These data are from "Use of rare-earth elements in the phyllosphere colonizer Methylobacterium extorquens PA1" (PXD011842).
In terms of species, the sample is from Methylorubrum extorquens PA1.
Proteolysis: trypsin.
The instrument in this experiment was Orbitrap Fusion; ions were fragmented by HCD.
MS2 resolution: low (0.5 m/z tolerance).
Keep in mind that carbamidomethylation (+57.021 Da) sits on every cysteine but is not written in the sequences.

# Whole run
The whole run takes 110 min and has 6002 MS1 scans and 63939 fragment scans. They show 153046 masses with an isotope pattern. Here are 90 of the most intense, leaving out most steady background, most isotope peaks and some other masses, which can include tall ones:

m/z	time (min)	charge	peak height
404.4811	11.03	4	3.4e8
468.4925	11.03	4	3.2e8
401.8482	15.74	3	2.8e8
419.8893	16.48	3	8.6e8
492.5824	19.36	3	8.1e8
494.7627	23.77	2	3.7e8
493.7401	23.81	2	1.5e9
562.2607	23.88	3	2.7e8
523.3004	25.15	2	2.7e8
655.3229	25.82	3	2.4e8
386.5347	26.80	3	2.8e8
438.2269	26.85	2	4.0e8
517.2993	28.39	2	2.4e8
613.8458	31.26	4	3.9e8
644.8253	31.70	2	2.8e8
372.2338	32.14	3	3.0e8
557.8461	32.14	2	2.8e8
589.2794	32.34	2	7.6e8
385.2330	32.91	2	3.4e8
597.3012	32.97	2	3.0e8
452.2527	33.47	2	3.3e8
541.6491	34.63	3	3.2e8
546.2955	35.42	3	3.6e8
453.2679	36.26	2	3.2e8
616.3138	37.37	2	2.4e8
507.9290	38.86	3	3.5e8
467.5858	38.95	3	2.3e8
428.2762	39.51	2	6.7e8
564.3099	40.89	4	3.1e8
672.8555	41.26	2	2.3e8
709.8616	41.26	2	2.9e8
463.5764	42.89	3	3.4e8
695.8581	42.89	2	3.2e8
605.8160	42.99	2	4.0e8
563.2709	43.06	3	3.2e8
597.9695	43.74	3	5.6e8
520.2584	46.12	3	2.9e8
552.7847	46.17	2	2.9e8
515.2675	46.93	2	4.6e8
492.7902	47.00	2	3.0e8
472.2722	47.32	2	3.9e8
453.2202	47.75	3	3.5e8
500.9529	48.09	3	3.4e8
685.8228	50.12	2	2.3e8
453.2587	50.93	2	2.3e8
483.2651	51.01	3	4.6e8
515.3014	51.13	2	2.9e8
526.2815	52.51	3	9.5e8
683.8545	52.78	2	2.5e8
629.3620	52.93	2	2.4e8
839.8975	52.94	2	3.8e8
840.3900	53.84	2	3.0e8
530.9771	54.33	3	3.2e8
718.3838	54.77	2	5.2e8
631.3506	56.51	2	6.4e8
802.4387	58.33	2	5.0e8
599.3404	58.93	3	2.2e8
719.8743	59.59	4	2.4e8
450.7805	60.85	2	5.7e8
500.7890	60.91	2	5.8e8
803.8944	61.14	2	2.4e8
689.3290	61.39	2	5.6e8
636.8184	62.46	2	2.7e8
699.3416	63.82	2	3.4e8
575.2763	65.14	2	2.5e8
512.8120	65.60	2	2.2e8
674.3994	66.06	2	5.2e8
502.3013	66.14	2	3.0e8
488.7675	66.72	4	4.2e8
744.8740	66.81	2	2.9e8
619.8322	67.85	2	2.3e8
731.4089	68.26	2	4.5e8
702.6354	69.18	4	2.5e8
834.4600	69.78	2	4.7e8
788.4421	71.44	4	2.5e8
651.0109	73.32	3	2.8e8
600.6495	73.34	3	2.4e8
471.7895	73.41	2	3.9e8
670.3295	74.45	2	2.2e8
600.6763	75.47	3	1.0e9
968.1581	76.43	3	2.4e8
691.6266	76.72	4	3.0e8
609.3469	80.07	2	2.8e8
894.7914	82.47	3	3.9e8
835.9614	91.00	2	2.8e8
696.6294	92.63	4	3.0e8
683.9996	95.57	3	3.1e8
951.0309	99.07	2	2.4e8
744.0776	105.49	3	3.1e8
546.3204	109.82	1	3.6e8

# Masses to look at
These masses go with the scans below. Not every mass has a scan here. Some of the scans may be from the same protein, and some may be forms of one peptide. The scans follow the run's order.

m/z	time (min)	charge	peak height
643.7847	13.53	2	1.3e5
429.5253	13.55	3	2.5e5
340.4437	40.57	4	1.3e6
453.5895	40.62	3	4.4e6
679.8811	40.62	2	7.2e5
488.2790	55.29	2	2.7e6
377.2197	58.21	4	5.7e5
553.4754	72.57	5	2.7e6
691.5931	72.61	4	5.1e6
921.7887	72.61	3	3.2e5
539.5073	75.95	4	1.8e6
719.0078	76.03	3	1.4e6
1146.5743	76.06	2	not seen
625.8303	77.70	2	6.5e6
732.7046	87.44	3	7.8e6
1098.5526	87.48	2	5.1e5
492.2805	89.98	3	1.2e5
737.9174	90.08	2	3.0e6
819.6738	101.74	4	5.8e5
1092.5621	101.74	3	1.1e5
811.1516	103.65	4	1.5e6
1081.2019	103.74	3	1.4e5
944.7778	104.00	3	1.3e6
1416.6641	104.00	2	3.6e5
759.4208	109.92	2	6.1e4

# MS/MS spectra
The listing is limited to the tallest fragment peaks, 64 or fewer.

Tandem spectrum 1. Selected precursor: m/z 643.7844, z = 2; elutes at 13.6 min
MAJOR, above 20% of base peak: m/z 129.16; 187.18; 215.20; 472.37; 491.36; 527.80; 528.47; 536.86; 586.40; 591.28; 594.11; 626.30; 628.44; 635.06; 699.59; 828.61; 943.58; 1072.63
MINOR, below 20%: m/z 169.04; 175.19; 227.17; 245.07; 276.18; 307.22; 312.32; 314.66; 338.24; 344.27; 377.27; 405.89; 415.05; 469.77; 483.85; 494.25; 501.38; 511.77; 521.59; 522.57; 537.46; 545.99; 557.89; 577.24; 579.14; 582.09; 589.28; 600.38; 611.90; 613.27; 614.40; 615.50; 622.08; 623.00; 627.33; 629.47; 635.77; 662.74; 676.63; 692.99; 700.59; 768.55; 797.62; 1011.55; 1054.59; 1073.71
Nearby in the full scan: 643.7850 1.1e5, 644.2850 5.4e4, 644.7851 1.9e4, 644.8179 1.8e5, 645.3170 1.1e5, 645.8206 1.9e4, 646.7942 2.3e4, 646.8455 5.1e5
Proposed peptides:
1. DVEDEAHNTTR (near certain, 99%)
Matched peaks: y1 (175.19) | a2 (187.18) | b2 (215.20) | y2 (276.18) | b3 (344.27) | y3 (377.27) | y7^2 (415.05) | y8^2 (472.37) | y4 (491.36) | y9^2 (536.86) | y10^2 (586.40) | y5 (628.44) | y5 isotope (629.47) | precursor-18^2 (635.06) | y6 (699.59) | y6 isotope (700.59) | y7 (828.61) | y8 (943.58) | b9 (1011.55) | y9-18 (1054.59) | y9 (1072.63) | y9 isotope (1073.71)

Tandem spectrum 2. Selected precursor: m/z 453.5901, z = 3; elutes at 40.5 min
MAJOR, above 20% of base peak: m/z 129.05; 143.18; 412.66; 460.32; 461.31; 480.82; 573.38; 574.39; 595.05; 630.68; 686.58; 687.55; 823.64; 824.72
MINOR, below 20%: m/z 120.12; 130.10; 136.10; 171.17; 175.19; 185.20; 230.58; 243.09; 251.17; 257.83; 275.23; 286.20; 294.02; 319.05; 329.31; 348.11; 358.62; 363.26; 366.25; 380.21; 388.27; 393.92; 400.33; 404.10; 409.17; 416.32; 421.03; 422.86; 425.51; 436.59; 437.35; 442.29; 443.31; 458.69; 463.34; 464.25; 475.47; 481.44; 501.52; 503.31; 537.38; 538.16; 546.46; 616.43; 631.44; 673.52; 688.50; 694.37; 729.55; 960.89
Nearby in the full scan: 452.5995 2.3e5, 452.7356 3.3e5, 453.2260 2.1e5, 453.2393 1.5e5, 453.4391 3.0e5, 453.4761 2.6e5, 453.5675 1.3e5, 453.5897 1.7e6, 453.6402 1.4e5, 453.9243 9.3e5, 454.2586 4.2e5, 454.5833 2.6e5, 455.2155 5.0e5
Proposed peptides:
1. VADIHHLIPTSR (near certain, 99%)
Matched peaks: a2 (143.18) | b2 (171.17) | y1 (175.19) | b3 (286.20) | y9^3 (358.62) | y3 (363.26) | b7^2 (393.92) | y4-18 (442.29) | y4-17 (443.31) | y4 (460.32) | y4 isotope (461.31) | y8^2 (480.82) | y9^2 (537.38) | y5 (573.38) | y10^2 (595.05) | y11^2 (630.68) | b6 (673.52) | y6 (686.58) | y7 (823.64)

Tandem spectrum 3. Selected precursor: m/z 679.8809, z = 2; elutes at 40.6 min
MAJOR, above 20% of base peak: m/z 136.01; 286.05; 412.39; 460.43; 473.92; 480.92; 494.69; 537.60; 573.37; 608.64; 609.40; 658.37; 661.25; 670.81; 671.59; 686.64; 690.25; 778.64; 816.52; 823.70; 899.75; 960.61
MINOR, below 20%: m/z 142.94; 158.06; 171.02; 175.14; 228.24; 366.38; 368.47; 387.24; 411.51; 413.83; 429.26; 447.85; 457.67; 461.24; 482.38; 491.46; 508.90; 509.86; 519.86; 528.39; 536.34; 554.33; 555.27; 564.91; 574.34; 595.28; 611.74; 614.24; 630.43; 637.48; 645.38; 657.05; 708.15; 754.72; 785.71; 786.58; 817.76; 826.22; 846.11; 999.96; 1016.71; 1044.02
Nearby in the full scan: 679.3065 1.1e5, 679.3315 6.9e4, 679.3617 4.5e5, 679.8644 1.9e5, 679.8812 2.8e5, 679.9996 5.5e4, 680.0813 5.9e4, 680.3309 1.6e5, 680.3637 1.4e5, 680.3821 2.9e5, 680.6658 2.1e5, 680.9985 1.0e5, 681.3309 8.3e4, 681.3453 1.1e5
The same neutral mass as scan 2, in a different charge state and at about the same time. Recurring here: that scan's y1, y4, y5, y6, y7, y8^2, y9^2 and y11^2.
Proposed peptides:
1. VADIHHLIPTSR (near certain, 99%)
Matched peaks: y1 (175.14) | b3 (286.05) | y7^2 (412.39) | y4 (460.43) | y8^2 (480.92) | b5 (536.34) | y9^2 (537.60) | y5 (573.37) | y5 isotope (574.34) | y11^2 (630.43) | precursor-18^2 (670.81) | y6 (686.64) | b7 (786.58) | y7 (823.70) | b8 (899.75) | y8 (960.61)

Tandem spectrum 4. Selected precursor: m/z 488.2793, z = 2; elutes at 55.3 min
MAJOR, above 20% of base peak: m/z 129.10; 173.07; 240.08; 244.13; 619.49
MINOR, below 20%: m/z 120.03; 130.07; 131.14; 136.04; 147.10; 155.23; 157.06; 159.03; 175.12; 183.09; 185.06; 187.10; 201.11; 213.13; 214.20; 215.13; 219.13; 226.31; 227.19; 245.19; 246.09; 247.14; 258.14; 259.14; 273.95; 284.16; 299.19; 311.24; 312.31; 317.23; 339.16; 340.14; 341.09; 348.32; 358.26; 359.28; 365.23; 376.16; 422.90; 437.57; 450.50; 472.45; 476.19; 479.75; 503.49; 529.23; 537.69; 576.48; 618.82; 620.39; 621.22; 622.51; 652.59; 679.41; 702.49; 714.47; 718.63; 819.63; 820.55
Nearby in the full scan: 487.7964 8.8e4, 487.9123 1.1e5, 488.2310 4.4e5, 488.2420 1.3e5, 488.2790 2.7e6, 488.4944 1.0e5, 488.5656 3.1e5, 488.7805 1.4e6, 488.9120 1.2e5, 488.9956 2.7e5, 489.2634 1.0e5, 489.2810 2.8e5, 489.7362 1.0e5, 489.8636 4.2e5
Proposed peptides:
1. GVTVFIDPK (near certain, 99%)
Matched peaks: immonium F (120.03) | a2 (129.10) | y1 (147.10) | b2 (157.06) | y2-18 (226.31) | b3-18 (240.08) | y2 (244.13) | b3 (258.14) | b4-18 (339.16) | y3 (359.28) | y4 (472.45) | y5 (619.49) | y5 isotope (620.39) | b7-18 (714.47) | y6 (718.63) | y7 (819.63) | y7 isotope (820.55)

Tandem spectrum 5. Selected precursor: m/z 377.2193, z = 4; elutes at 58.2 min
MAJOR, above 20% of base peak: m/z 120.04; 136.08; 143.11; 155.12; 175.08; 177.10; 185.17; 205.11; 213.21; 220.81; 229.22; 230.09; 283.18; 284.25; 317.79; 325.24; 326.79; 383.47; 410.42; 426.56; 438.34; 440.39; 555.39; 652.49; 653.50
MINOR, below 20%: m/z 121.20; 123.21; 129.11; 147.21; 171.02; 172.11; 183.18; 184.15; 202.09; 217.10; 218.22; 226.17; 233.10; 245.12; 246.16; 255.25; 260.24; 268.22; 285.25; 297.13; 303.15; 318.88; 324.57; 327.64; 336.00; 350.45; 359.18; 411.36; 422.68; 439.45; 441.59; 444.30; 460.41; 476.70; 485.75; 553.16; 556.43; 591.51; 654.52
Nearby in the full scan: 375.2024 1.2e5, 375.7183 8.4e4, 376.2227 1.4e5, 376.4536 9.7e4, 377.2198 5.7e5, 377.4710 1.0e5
Proposed peptides:
1. LGIPGVGFLPDHKR (near certain, 99%)
Matched peaks: immonium F (120.04) | y1 (175.08) | b3 (284.25) | y5^2 (326.79) | y6^2 (383.47) | b5 (438.34) | y3 (440.39) | y4 (555.39) | y4 isotope (556.43) | y5 (652.49) | y5 isotope (653.50)

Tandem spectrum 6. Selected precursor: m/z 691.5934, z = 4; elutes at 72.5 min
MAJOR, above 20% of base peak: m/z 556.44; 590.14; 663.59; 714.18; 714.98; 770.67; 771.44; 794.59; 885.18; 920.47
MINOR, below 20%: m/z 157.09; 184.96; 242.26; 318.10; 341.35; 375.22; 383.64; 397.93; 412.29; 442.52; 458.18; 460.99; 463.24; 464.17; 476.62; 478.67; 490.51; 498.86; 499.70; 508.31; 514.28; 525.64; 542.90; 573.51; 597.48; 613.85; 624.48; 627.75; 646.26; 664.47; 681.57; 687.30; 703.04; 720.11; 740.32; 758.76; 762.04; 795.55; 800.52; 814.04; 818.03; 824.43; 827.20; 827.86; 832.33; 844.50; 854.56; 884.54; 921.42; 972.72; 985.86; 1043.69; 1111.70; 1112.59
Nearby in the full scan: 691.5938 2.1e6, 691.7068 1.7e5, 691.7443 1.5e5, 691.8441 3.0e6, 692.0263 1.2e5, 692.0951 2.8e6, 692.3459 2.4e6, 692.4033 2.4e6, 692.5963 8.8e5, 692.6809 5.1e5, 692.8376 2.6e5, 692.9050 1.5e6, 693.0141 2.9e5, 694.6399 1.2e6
Proposed peptides:
1. ASHPCQIMADLLTFEEHRGPIQGR (near certain, 99%)
Matched peaks: y1-18 (157.09) | b6^2 (341.35) | b4-18 (375.22) | b7^2 (397.93) | y8^2 (460.99) | b8^2 (463.24) | y12^3 (476.62) | b9^2 (498.86) | y13^3 (514.28) | b10^2 (556.44) | y15^3 or y10^2 (590.14) | y16^3 (613.85) | y11^2 (663.59) | precursor-18^4 (687.30) | y12^2 (714.18) | b13^2 (720.11) | y13^2 (770.67) | y14^2 (827.20) | y15^2 (884.54) | y8 (920.47) | y8 isotope (921.42) | y17^2 (985.86)

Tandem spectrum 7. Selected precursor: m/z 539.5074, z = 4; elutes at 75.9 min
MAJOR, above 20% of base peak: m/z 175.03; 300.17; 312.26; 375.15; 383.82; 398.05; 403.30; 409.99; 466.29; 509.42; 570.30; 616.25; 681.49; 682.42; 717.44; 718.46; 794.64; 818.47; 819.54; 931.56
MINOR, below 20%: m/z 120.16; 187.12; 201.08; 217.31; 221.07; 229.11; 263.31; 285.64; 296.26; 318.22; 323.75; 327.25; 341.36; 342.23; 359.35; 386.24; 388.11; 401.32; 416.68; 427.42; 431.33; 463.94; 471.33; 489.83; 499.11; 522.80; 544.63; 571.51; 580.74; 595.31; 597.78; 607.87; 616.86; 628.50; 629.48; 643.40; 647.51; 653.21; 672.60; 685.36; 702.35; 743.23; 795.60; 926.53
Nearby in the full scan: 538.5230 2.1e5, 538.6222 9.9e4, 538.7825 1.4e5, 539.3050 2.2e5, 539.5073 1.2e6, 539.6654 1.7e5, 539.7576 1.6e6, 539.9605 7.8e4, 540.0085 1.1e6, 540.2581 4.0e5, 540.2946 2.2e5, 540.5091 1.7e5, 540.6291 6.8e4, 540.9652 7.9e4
Compared with scan 6, the neutral mass is about 608.34 Da lighter. The peaks in common include that scan's b6^2. Moved by the same mass, divided by the ion's charge: that scan's y8 to 312.26 (y2 here), y11^2 to 359.35 (y5^2 here), y12^2 to 409.99 (y6^2 here), y13^2 to 466.29 (y7^2 here), y17^2 to 681.49 (y11^2 here).
Proposed peptides:
1. ASHPCQIMADLLTFEEHR (near certain, 99%)
Matched peaks: immonium F (120.16) | y1 (175.03) | b3 (296.26) | y2 (312.26) | b6^2 (341.36) | y5^2 (359.35) | y6^2 (409.99) | y7^2 (466.29) | b9-18^2 (489.83) | y4 (570.30) | y11^2 (681.49) | y5 (717.44) | y5 isotope (718.46) | b7 (794.64) | b7 isotope (795.60) | y6 (818.47) | y6 isotope (819.54) | y7 (931.56)

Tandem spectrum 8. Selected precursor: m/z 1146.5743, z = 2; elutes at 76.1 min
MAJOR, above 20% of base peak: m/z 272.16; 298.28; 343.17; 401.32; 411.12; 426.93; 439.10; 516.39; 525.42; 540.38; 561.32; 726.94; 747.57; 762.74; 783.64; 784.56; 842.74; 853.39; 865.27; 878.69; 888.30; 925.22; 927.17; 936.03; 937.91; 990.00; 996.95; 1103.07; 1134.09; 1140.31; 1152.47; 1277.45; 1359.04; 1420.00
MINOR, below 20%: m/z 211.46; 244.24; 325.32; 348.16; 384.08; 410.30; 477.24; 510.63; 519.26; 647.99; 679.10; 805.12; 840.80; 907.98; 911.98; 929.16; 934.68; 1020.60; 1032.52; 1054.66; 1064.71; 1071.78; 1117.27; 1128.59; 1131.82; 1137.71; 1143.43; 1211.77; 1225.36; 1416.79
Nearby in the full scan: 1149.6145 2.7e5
Proposed peptides: not identified

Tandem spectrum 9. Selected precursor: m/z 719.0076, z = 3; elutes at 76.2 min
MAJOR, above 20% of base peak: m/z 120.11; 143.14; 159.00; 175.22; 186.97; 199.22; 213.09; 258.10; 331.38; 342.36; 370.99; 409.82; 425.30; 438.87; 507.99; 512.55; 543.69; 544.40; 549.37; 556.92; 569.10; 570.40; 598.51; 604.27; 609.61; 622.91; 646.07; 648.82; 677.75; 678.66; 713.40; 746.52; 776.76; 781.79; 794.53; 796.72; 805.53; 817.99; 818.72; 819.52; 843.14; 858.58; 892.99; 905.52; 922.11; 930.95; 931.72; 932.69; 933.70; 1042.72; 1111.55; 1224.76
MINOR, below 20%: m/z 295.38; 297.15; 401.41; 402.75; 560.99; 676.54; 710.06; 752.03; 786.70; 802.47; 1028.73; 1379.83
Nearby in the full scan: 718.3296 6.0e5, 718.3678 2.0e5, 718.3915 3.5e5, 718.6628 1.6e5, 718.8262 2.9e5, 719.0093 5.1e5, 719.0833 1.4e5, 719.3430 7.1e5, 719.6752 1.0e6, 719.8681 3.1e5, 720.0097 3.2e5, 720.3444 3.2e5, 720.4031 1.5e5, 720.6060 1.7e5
The same neutral mass as scan 7, at another charge and at about the same time. Shared peaks include that scan's b7, y1, y4, y6 and y6^2.
Proposed peptides:
1. ASHPCQIMADLLTFEEHR (very likely, 95%)
Matched peaks: immonium F (120.11) | b2 (159.00) | y1 (175.22) | y6^2 (409.82) | y4 (570.40) | precursor-18^3 (713.40) | b7 (794.53) | y6 (818.72) | y6 isotope (819.52) | y17^2 (1042.72) | b10 (1111.55) | b11 (1224.76)

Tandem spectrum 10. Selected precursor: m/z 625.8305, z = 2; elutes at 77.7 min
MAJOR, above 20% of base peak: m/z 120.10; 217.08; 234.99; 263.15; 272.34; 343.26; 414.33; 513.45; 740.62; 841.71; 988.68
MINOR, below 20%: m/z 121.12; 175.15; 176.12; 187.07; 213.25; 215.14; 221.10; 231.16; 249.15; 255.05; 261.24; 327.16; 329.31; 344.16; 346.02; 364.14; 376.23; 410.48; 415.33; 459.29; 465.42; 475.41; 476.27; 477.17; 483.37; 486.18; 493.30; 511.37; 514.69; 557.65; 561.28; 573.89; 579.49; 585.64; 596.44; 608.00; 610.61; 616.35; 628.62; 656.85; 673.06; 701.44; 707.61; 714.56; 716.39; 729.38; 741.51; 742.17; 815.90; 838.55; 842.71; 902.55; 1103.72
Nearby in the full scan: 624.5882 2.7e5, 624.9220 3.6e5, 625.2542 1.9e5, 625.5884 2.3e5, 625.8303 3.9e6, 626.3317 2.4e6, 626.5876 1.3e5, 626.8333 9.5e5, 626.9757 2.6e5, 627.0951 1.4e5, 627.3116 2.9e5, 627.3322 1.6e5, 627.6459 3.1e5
Proposed peptides:
1. FDFTLNVAAPR (near certain, 99%)
Matched peaks: y1 (175.15) | b2 (263.15) | y2 (272.34) | y3 (343.26) | b3 (410.48) | y4 (414.33) | y4 isotope (415.33) | a4 (483.37) | b4-18 (493.30) | b4 (511.37) | y5 (513.45) | a5 (596.44) | y7 (740.62) | y7 isotope (741.51) | y8 (841.71) | y8 isotope (842.71) | y9 (988.68) | y10 (1103.72)

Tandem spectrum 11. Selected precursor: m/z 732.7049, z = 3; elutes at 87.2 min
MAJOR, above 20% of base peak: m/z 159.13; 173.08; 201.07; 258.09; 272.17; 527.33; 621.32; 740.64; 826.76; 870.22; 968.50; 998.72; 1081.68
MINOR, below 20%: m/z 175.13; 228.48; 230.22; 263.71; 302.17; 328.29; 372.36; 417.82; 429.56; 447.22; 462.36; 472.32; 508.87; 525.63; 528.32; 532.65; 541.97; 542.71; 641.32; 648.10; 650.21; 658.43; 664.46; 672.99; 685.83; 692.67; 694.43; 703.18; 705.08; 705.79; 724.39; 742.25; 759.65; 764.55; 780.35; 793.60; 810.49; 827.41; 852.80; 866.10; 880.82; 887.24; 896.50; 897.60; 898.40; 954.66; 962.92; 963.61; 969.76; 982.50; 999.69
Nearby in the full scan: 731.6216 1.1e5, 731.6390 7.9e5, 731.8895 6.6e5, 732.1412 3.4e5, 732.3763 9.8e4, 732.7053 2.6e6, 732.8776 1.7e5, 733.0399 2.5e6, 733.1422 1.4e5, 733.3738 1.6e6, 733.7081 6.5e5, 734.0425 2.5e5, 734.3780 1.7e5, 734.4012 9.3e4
Proposed peptides:
1. TVAWSGDANNVLASWVHAAAR (near certain, 99%)
Matched peaks: immonium W (159.13) | a2 (173.08) | y1 (175.13) | b2 (201.07) | b3 (272.17) | b10^2 (508.87) | b5-18 (527.33) | b5-18 isotope (528.32) | b13-18^2 (641.32) | y12^2 (648.10) | y13^2 (705.08) | y14^2 (740.64) | y7 (810.49) | y16^2 (826.76) | b16-18^2 (827.41) | y17^2 (870.22) | y8 (897.60) | y18^2 (962.92) | y9 (968.50) | y19^2 (998.72) | y10 (1081.68)

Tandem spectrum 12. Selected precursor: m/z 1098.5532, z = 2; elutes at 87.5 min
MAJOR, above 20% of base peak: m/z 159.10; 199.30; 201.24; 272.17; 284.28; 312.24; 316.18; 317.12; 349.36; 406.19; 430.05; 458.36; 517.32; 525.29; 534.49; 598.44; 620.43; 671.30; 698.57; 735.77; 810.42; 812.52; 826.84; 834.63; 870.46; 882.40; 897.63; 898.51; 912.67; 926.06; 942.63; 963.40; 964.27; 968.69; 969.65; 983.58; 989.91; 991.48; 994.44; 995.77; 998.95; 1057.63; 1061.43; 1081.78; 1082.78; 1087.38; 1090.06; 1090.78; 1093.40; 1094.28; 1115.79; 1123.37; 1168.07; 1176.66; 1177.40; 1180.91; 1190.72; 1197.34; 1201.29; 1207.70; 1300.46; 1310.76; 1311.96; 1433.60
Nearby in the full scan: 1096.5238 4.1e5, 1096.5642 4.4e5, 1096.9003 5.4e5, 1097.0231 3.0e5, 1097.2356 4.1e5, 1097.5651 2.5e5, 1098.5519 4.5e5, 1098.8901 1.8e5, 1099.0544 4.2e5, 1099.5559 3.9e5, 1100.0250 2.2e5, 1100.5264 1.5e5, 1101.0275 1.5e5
The same neutral mass as scan 11, at another charge and at about the same time. Shared peaks include scan 11's b2, b3, y7, y8, y9, y10, y16^2 and y18^2.
Proposed peptides:
1. TVAWSGDANNVLASWVHAAAR (near certain, 99%)
Matched peaks: immonium W (159.10) | b2 (201.24) | b3 (272.17) | y3 (317.12) | b4 (458.36) | a5 (517.32) | y5 (525.29) | y7 (810.42) | y16^2 (826.84) | y8 (897.63) | y18^2 (963.40) | y9 (968.69) | y10 (1081.78) | y11 (1180.91)

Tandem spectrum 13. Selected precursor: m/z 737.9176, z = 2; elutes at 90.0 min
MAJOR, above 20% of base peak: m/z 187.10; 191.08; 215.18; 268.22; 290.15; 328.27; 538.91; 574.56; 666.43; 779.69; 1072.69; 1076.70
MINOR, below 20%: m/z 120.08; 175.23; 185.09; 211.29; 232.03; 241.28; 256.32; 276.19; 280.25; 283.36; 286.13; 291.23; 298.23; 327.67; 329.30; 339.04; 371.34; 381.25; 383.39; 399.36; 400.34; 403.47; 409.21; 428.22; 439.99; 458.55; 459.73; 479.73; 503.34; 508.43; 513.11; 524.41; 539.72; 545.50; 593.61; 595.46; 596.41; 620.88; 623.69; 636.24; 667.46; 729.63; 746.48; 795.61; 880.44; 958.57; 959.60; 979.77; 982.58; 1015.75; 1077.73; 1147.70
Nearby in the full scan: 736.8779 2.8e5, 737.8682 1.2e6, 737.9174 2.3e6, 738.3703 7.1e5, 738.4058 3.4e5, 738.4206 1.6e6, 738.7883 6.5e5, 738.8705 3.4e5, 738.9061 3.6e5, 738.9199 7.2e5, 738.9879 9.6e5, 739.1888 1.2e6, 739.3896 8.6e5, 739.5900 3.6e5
Proposed peptides:
1. TLIAPSILAADFSR (toss-up, 50%)
2. TLLAPSILAADFSR (toss-up, 50%)
Matched peaks (top candidate): immonium F (120.08) | y1 (175.23) | a2 (187.10) | b2 (215.18) | b3 (328.27) | a4 (371.34) | b4 (399.36) | b4 isotope (400.34) | y3 (409.21) | y4 (524.41) | y10^2 (538.91) | y11^2 (574.56) | y5 (595.46) | y6 (666.43) | y6 isotope (667.46) | y7 (779.69) | y9 (979.77) | y10 (1076.70) | y10 isotope (1077.73) | y11 (1147.70)

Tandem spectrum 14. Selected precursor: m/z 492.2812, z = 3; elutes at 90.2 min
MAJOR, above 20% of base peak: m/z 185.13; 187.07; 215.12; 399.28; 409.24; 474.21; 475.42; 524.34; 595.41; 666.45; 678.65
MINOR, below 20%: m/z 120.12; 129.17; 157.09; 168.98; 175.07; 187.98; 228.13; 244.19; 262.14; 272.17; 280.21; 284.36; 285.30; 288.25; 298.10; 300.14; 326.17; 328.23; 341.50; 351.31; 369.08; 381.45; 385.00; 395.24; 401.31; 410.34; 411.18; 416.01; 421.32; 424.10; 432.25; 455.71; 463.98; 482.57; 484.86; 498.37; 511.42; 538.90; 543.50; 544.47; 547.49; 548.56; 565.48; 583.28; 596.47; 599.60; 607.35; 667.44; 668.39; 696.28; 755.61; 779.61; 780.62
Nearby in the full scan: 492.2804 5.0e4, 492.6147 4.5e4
Proposed peptides:
1. TLIAPSILAADFSR (toss-up, 50%)
2. TLLAPSILAADFSR (toss-up, 50%)
Matched peaks (top candidate): immonium F (120.12) | y1 (175.07) | a2 (187.07) | b2 (215.12) | y2-18 (244.19) | y2 (262.14) | b3 (328.23) | b4 (399.28) | y3 (409.24) | y3 isotope (410.34) | y4 (524.34) | y10^2 (538.90) | b6 (583.28) | y5 (595.41) | y5 isotope (596.47) | b12^2 (607.35) | y6 (666.45) | y6 isotope (667.44)

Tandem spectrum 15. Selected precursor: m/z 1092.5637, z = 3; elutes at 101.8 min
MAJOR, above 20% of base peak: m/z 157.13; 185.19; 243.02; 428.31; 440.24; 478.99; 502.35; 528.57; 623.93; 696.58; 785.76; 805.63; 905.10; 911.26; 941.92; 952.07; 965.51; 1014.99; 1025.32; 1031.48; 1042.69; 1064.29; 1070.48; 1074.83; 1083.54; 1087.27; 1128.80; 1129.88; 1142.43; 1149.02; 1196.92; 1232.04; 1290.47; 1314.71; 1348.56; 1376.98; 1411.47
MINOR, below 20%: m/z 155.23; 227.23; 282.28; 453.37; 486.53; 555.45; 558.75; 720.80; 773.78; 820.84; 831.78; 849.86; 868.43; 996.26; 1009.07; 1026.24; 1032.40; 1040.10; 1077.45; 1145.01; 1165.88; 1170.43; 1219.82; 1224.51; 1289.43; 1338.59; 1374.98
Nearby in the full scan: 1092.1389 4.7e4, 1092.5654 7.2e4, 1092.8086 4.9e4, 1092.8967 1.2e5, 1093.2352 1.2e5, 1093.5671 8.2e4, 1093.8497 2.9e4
Proposed peptides:
1. AIAQAGADWIHLDVMDGHFVPNISFGPAVVK (very likely, 90%)
Matched peaks: a2 (157.13) | b2 (185.19) | y19^2 (1014.99) | b19^2 (1025.32) | y10 or y29^3 (1031.48) | b20^2 (1074.83) | y11 (1128.80) | y11 isotope (1129.88) | y22^2 (1196.92) | y13 (1374.98) | y26^2 (1411.47)

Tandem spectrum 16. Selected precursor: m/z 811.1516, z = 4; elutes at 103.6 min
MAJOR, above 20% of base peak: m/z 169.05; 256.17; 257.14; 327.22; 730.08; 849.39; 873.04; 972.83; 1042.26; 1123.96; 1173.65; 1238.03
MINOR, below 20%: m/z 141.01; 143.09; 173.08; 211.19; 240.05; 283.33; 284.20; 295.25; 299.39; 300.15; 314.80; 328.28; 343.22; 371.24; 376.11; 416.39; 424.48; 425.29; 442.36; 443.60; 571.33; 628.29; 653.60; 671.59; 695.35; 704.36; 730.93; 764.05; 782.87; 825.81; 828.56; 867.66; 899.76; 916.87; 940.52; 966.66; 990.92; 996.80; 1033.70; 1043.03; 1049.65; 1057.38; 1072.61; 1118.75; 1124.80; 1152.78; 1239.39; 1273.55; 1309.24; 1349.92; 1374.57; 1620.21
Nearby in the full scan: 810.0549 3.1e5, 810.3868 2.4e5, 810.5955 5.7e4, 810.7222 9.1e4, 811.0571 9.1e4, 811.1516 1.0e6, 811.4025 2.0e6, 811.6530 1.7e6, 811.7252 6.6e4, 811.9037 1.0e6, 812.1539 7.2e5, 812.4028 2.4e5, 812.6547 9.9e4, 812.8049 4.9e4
Compared with scan 1, the neutral mass is about 1955.02 Da heavier. Recurring here: scan 1's y5, y7 and y9.
Proposed peptides:
1. AALAPAMAAEVYGLDILERDVEDEAHNTTR (near certain, 99%)
Matched peaks: b2 (143.09) | b3 (256.17) | y5^2 (314.80) | b4 (327.22) | b5 (424.48) | y5 (628.29) | y18^3 (695.35) | y21^3 (825.81) | y7 (828.56) | y22^3 (849.39) | y23^3 (873.04) | y15^2 (899.76) | y24^3 (916.87) | y25^3 (940.52) | y26^3 (972.83) | y18^2 (1042.26) | y9 (1072.61) | y19^2 (1123.96) | y21^2 (1238.03) | y22^2 (1273.55) | y24^2 (1374.57)

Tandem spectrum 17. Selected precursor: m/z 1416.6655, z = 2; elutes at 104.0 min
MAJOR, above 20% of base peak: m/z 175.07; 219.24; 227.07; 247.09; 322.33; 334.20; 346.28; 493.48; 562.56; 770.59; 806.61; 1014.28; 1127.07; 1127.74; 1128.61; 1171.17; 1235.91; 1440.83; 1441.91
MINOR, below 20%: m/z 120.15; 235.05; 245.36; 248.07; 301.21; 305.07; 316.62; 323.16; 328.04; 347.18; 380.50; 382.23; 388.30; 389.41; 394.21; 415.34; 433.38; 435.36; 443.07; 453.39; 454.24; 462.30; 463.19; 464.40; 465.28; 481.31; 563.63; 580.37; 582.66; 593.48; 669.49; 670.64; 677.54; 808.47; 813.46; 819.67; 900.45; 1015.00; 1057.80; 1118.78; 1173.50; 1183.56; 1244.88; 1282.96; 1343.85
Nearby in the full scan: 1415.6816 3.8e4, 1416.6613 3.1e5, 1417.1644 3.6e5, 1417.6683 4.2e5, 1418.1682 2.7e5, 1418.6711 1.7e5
Proposed peptides:
1. FVVFSPEPAECEPGNDSTVTSFIFR (near certain, 99%)
Matched peaks: y1 (175.07) | a2 (219.24) | b2 (247.09) | y2 (322.33) | b3 (346.28) | y3 (435.36) | a4 (465.28) | b4 (493.48) | b5-18 (562.56) | b5-18 isotope (563.63) | b5 (580.37) | y4 (582.66) | y5 (669.49) | y5 isotope (670.64) | b6 (677.54) | y6 (770.59) | b7 (806.61) | y18^2 (1014.28) | y9 (1057.80) | y20^2 (1127.07) | y12 (1343.85) | y13 (1440.83) | y13 isotope (1441.91)

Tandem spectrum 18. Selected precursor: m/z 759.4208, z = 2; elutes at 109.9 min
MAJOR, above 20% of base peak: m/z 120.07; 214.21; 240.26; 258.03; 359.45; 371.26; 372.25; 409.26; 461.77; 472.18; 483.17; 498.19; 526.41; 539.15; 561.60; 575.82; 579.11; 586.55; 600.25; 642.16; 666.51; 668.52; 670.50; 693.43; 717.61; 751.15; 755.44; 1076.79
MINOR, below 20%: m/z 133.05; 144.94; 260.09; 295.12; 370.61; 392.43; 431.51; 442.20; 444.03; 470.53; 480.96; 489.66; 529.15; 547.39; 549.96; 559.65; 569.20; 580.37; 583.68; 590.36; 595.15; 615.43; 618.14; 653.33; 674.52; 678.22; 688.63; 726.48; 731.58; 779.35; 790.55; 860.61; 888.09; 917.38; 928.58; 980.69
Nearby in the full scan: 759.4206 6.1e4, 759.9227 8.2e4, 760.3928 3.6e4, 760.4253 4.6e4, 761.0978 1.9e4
Proposed peptides:
1. [+43.0058]-TLIAPSILAADFSR (toss-up, 45%)
2. [+43.0058]-TLLAPSILAADFSR (toss-up, 45%)
Matched peaks (top candidate): immonium F (120.07) | b1 (144.94) | b2-18 (240.26) | b2 (258.03) | b3 (371.26) | b3 isotope (372.25) | y3 (409.26) | b4 (442.20) | b5 or y10^2 (539.15) | y5 (595.15) | y6 (666.51) | y7 (779.35) | y10 (1076.79)

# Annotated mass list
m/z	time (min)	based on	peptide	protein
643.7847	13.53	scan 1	DVEDEAHNTTR	prephenate dehydratase (A0A2N9AZJ7)
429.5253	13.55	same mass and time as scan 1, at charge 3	DVEDEAHNTTR	prephenate dehydratase (A0A2N9AZJ7)
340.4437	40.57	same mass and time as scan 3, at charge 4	VADIHHLIPTSR	prephenate dehydratase (A0A2N9AZJ7)
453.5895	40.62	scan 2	VADIHHLIPTSR	prephenate dehydratase (A0A2N9AZJ7)
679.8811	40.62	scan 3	VADIHHLIPTSR	prephenate dehydratase (A0A2N9AZJ7)
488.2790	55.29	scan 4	GVTVFIDPK	Iron-sulfur cluster assembly accessory protein (A0AAX3WE24)
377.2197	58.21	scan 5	LGIPGVGFLPDHKR	Penicillin-binding protein (A0A1S1P0Q0)
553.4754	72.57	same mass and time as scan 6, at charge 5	ASHPCQIMADLLTFEEHRGPIQGR	argF
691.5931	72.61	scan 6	ASHPCQIMADLLTFEEHRGPIQGR	argF
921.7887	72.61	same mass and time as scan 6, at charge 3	ASHPCQIMADLLTFEEHRGPIQGR	argF
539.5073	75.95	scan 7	ASHPCQIMADLLTFEEHR	argF
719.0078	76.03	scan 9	ASHPCQIMADLLTFEEHR	argF
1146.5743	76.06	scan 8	not assigned	-
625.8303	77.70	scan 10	FDFTLNVAAPR	argF
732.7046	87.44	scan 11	TVAWSGDANNVLASWVHAAAR	argF
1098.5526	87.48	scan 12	TVAWSGDANNVLASWVHAAAR	argF
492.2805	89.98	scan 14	TLIAPSILAADFSR (I or L uncertain)	rpe
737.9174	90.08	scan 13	TLIAPSILAADFSR (I or L uncertain)	rpe
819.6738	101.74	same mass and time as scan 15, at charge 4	AIAQAGADWIHLDVMDGHFVPNISFGPAVVK	rpe
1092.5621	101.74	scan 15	AIAQAGADWIHLDVMDGHFVPNISFGPAVVK	rpe
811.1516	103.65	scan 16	AALAPAMAAEVYGLDILERDVEDEAHNTTR	prephenate dehydratase (A0A2N9AZJ7)
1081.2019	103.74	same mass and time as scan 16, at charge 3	AALAPAMAAEVYGLDILERDVEDEAHNTTR	prephenate dehydratase (A0A2N9AZJ7)
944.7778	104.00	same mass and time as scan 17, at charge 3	FVVFSPEPAECEPGNDSTVTSFIFR	prephenate dehydratase (A0A2N9AZJ7)
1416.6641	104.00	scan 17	FVVFSPEPAECEPGNDSTVTSFIFR	prephenate dehydratase (A0A2N9AZJ7)
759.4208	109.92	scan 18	[+43.0058]-TLIAPSILAADFSR (I or L uncertain)	rpe

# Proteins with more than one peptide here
- Scans 1, 2, 3, 16 and 17: 4 peptides of prephenate dehydratase (TK0001_6182, A0A2N9AZJ7, Methylorubrum extorquens). These scans cover residues 62-73 and 145-199 of its 285 residues.
- Scans 6, 7, 9, 10, 11 and 12: 4 peptides of Ornithine carbamoyltransferase (argF, A0AAX3WCY3, Methylorubrum extorquens). These scans cover residues 140-195 of its 316 residues.
- Scans 13, 14, 15 and 18: 2 peptides of Ribulose-phosphate 3-epimerase (rpe, A0AAX3WH95, Methylorubrum extorquens). These scans cover residues 2-15 and 22-52 of its 227 residues.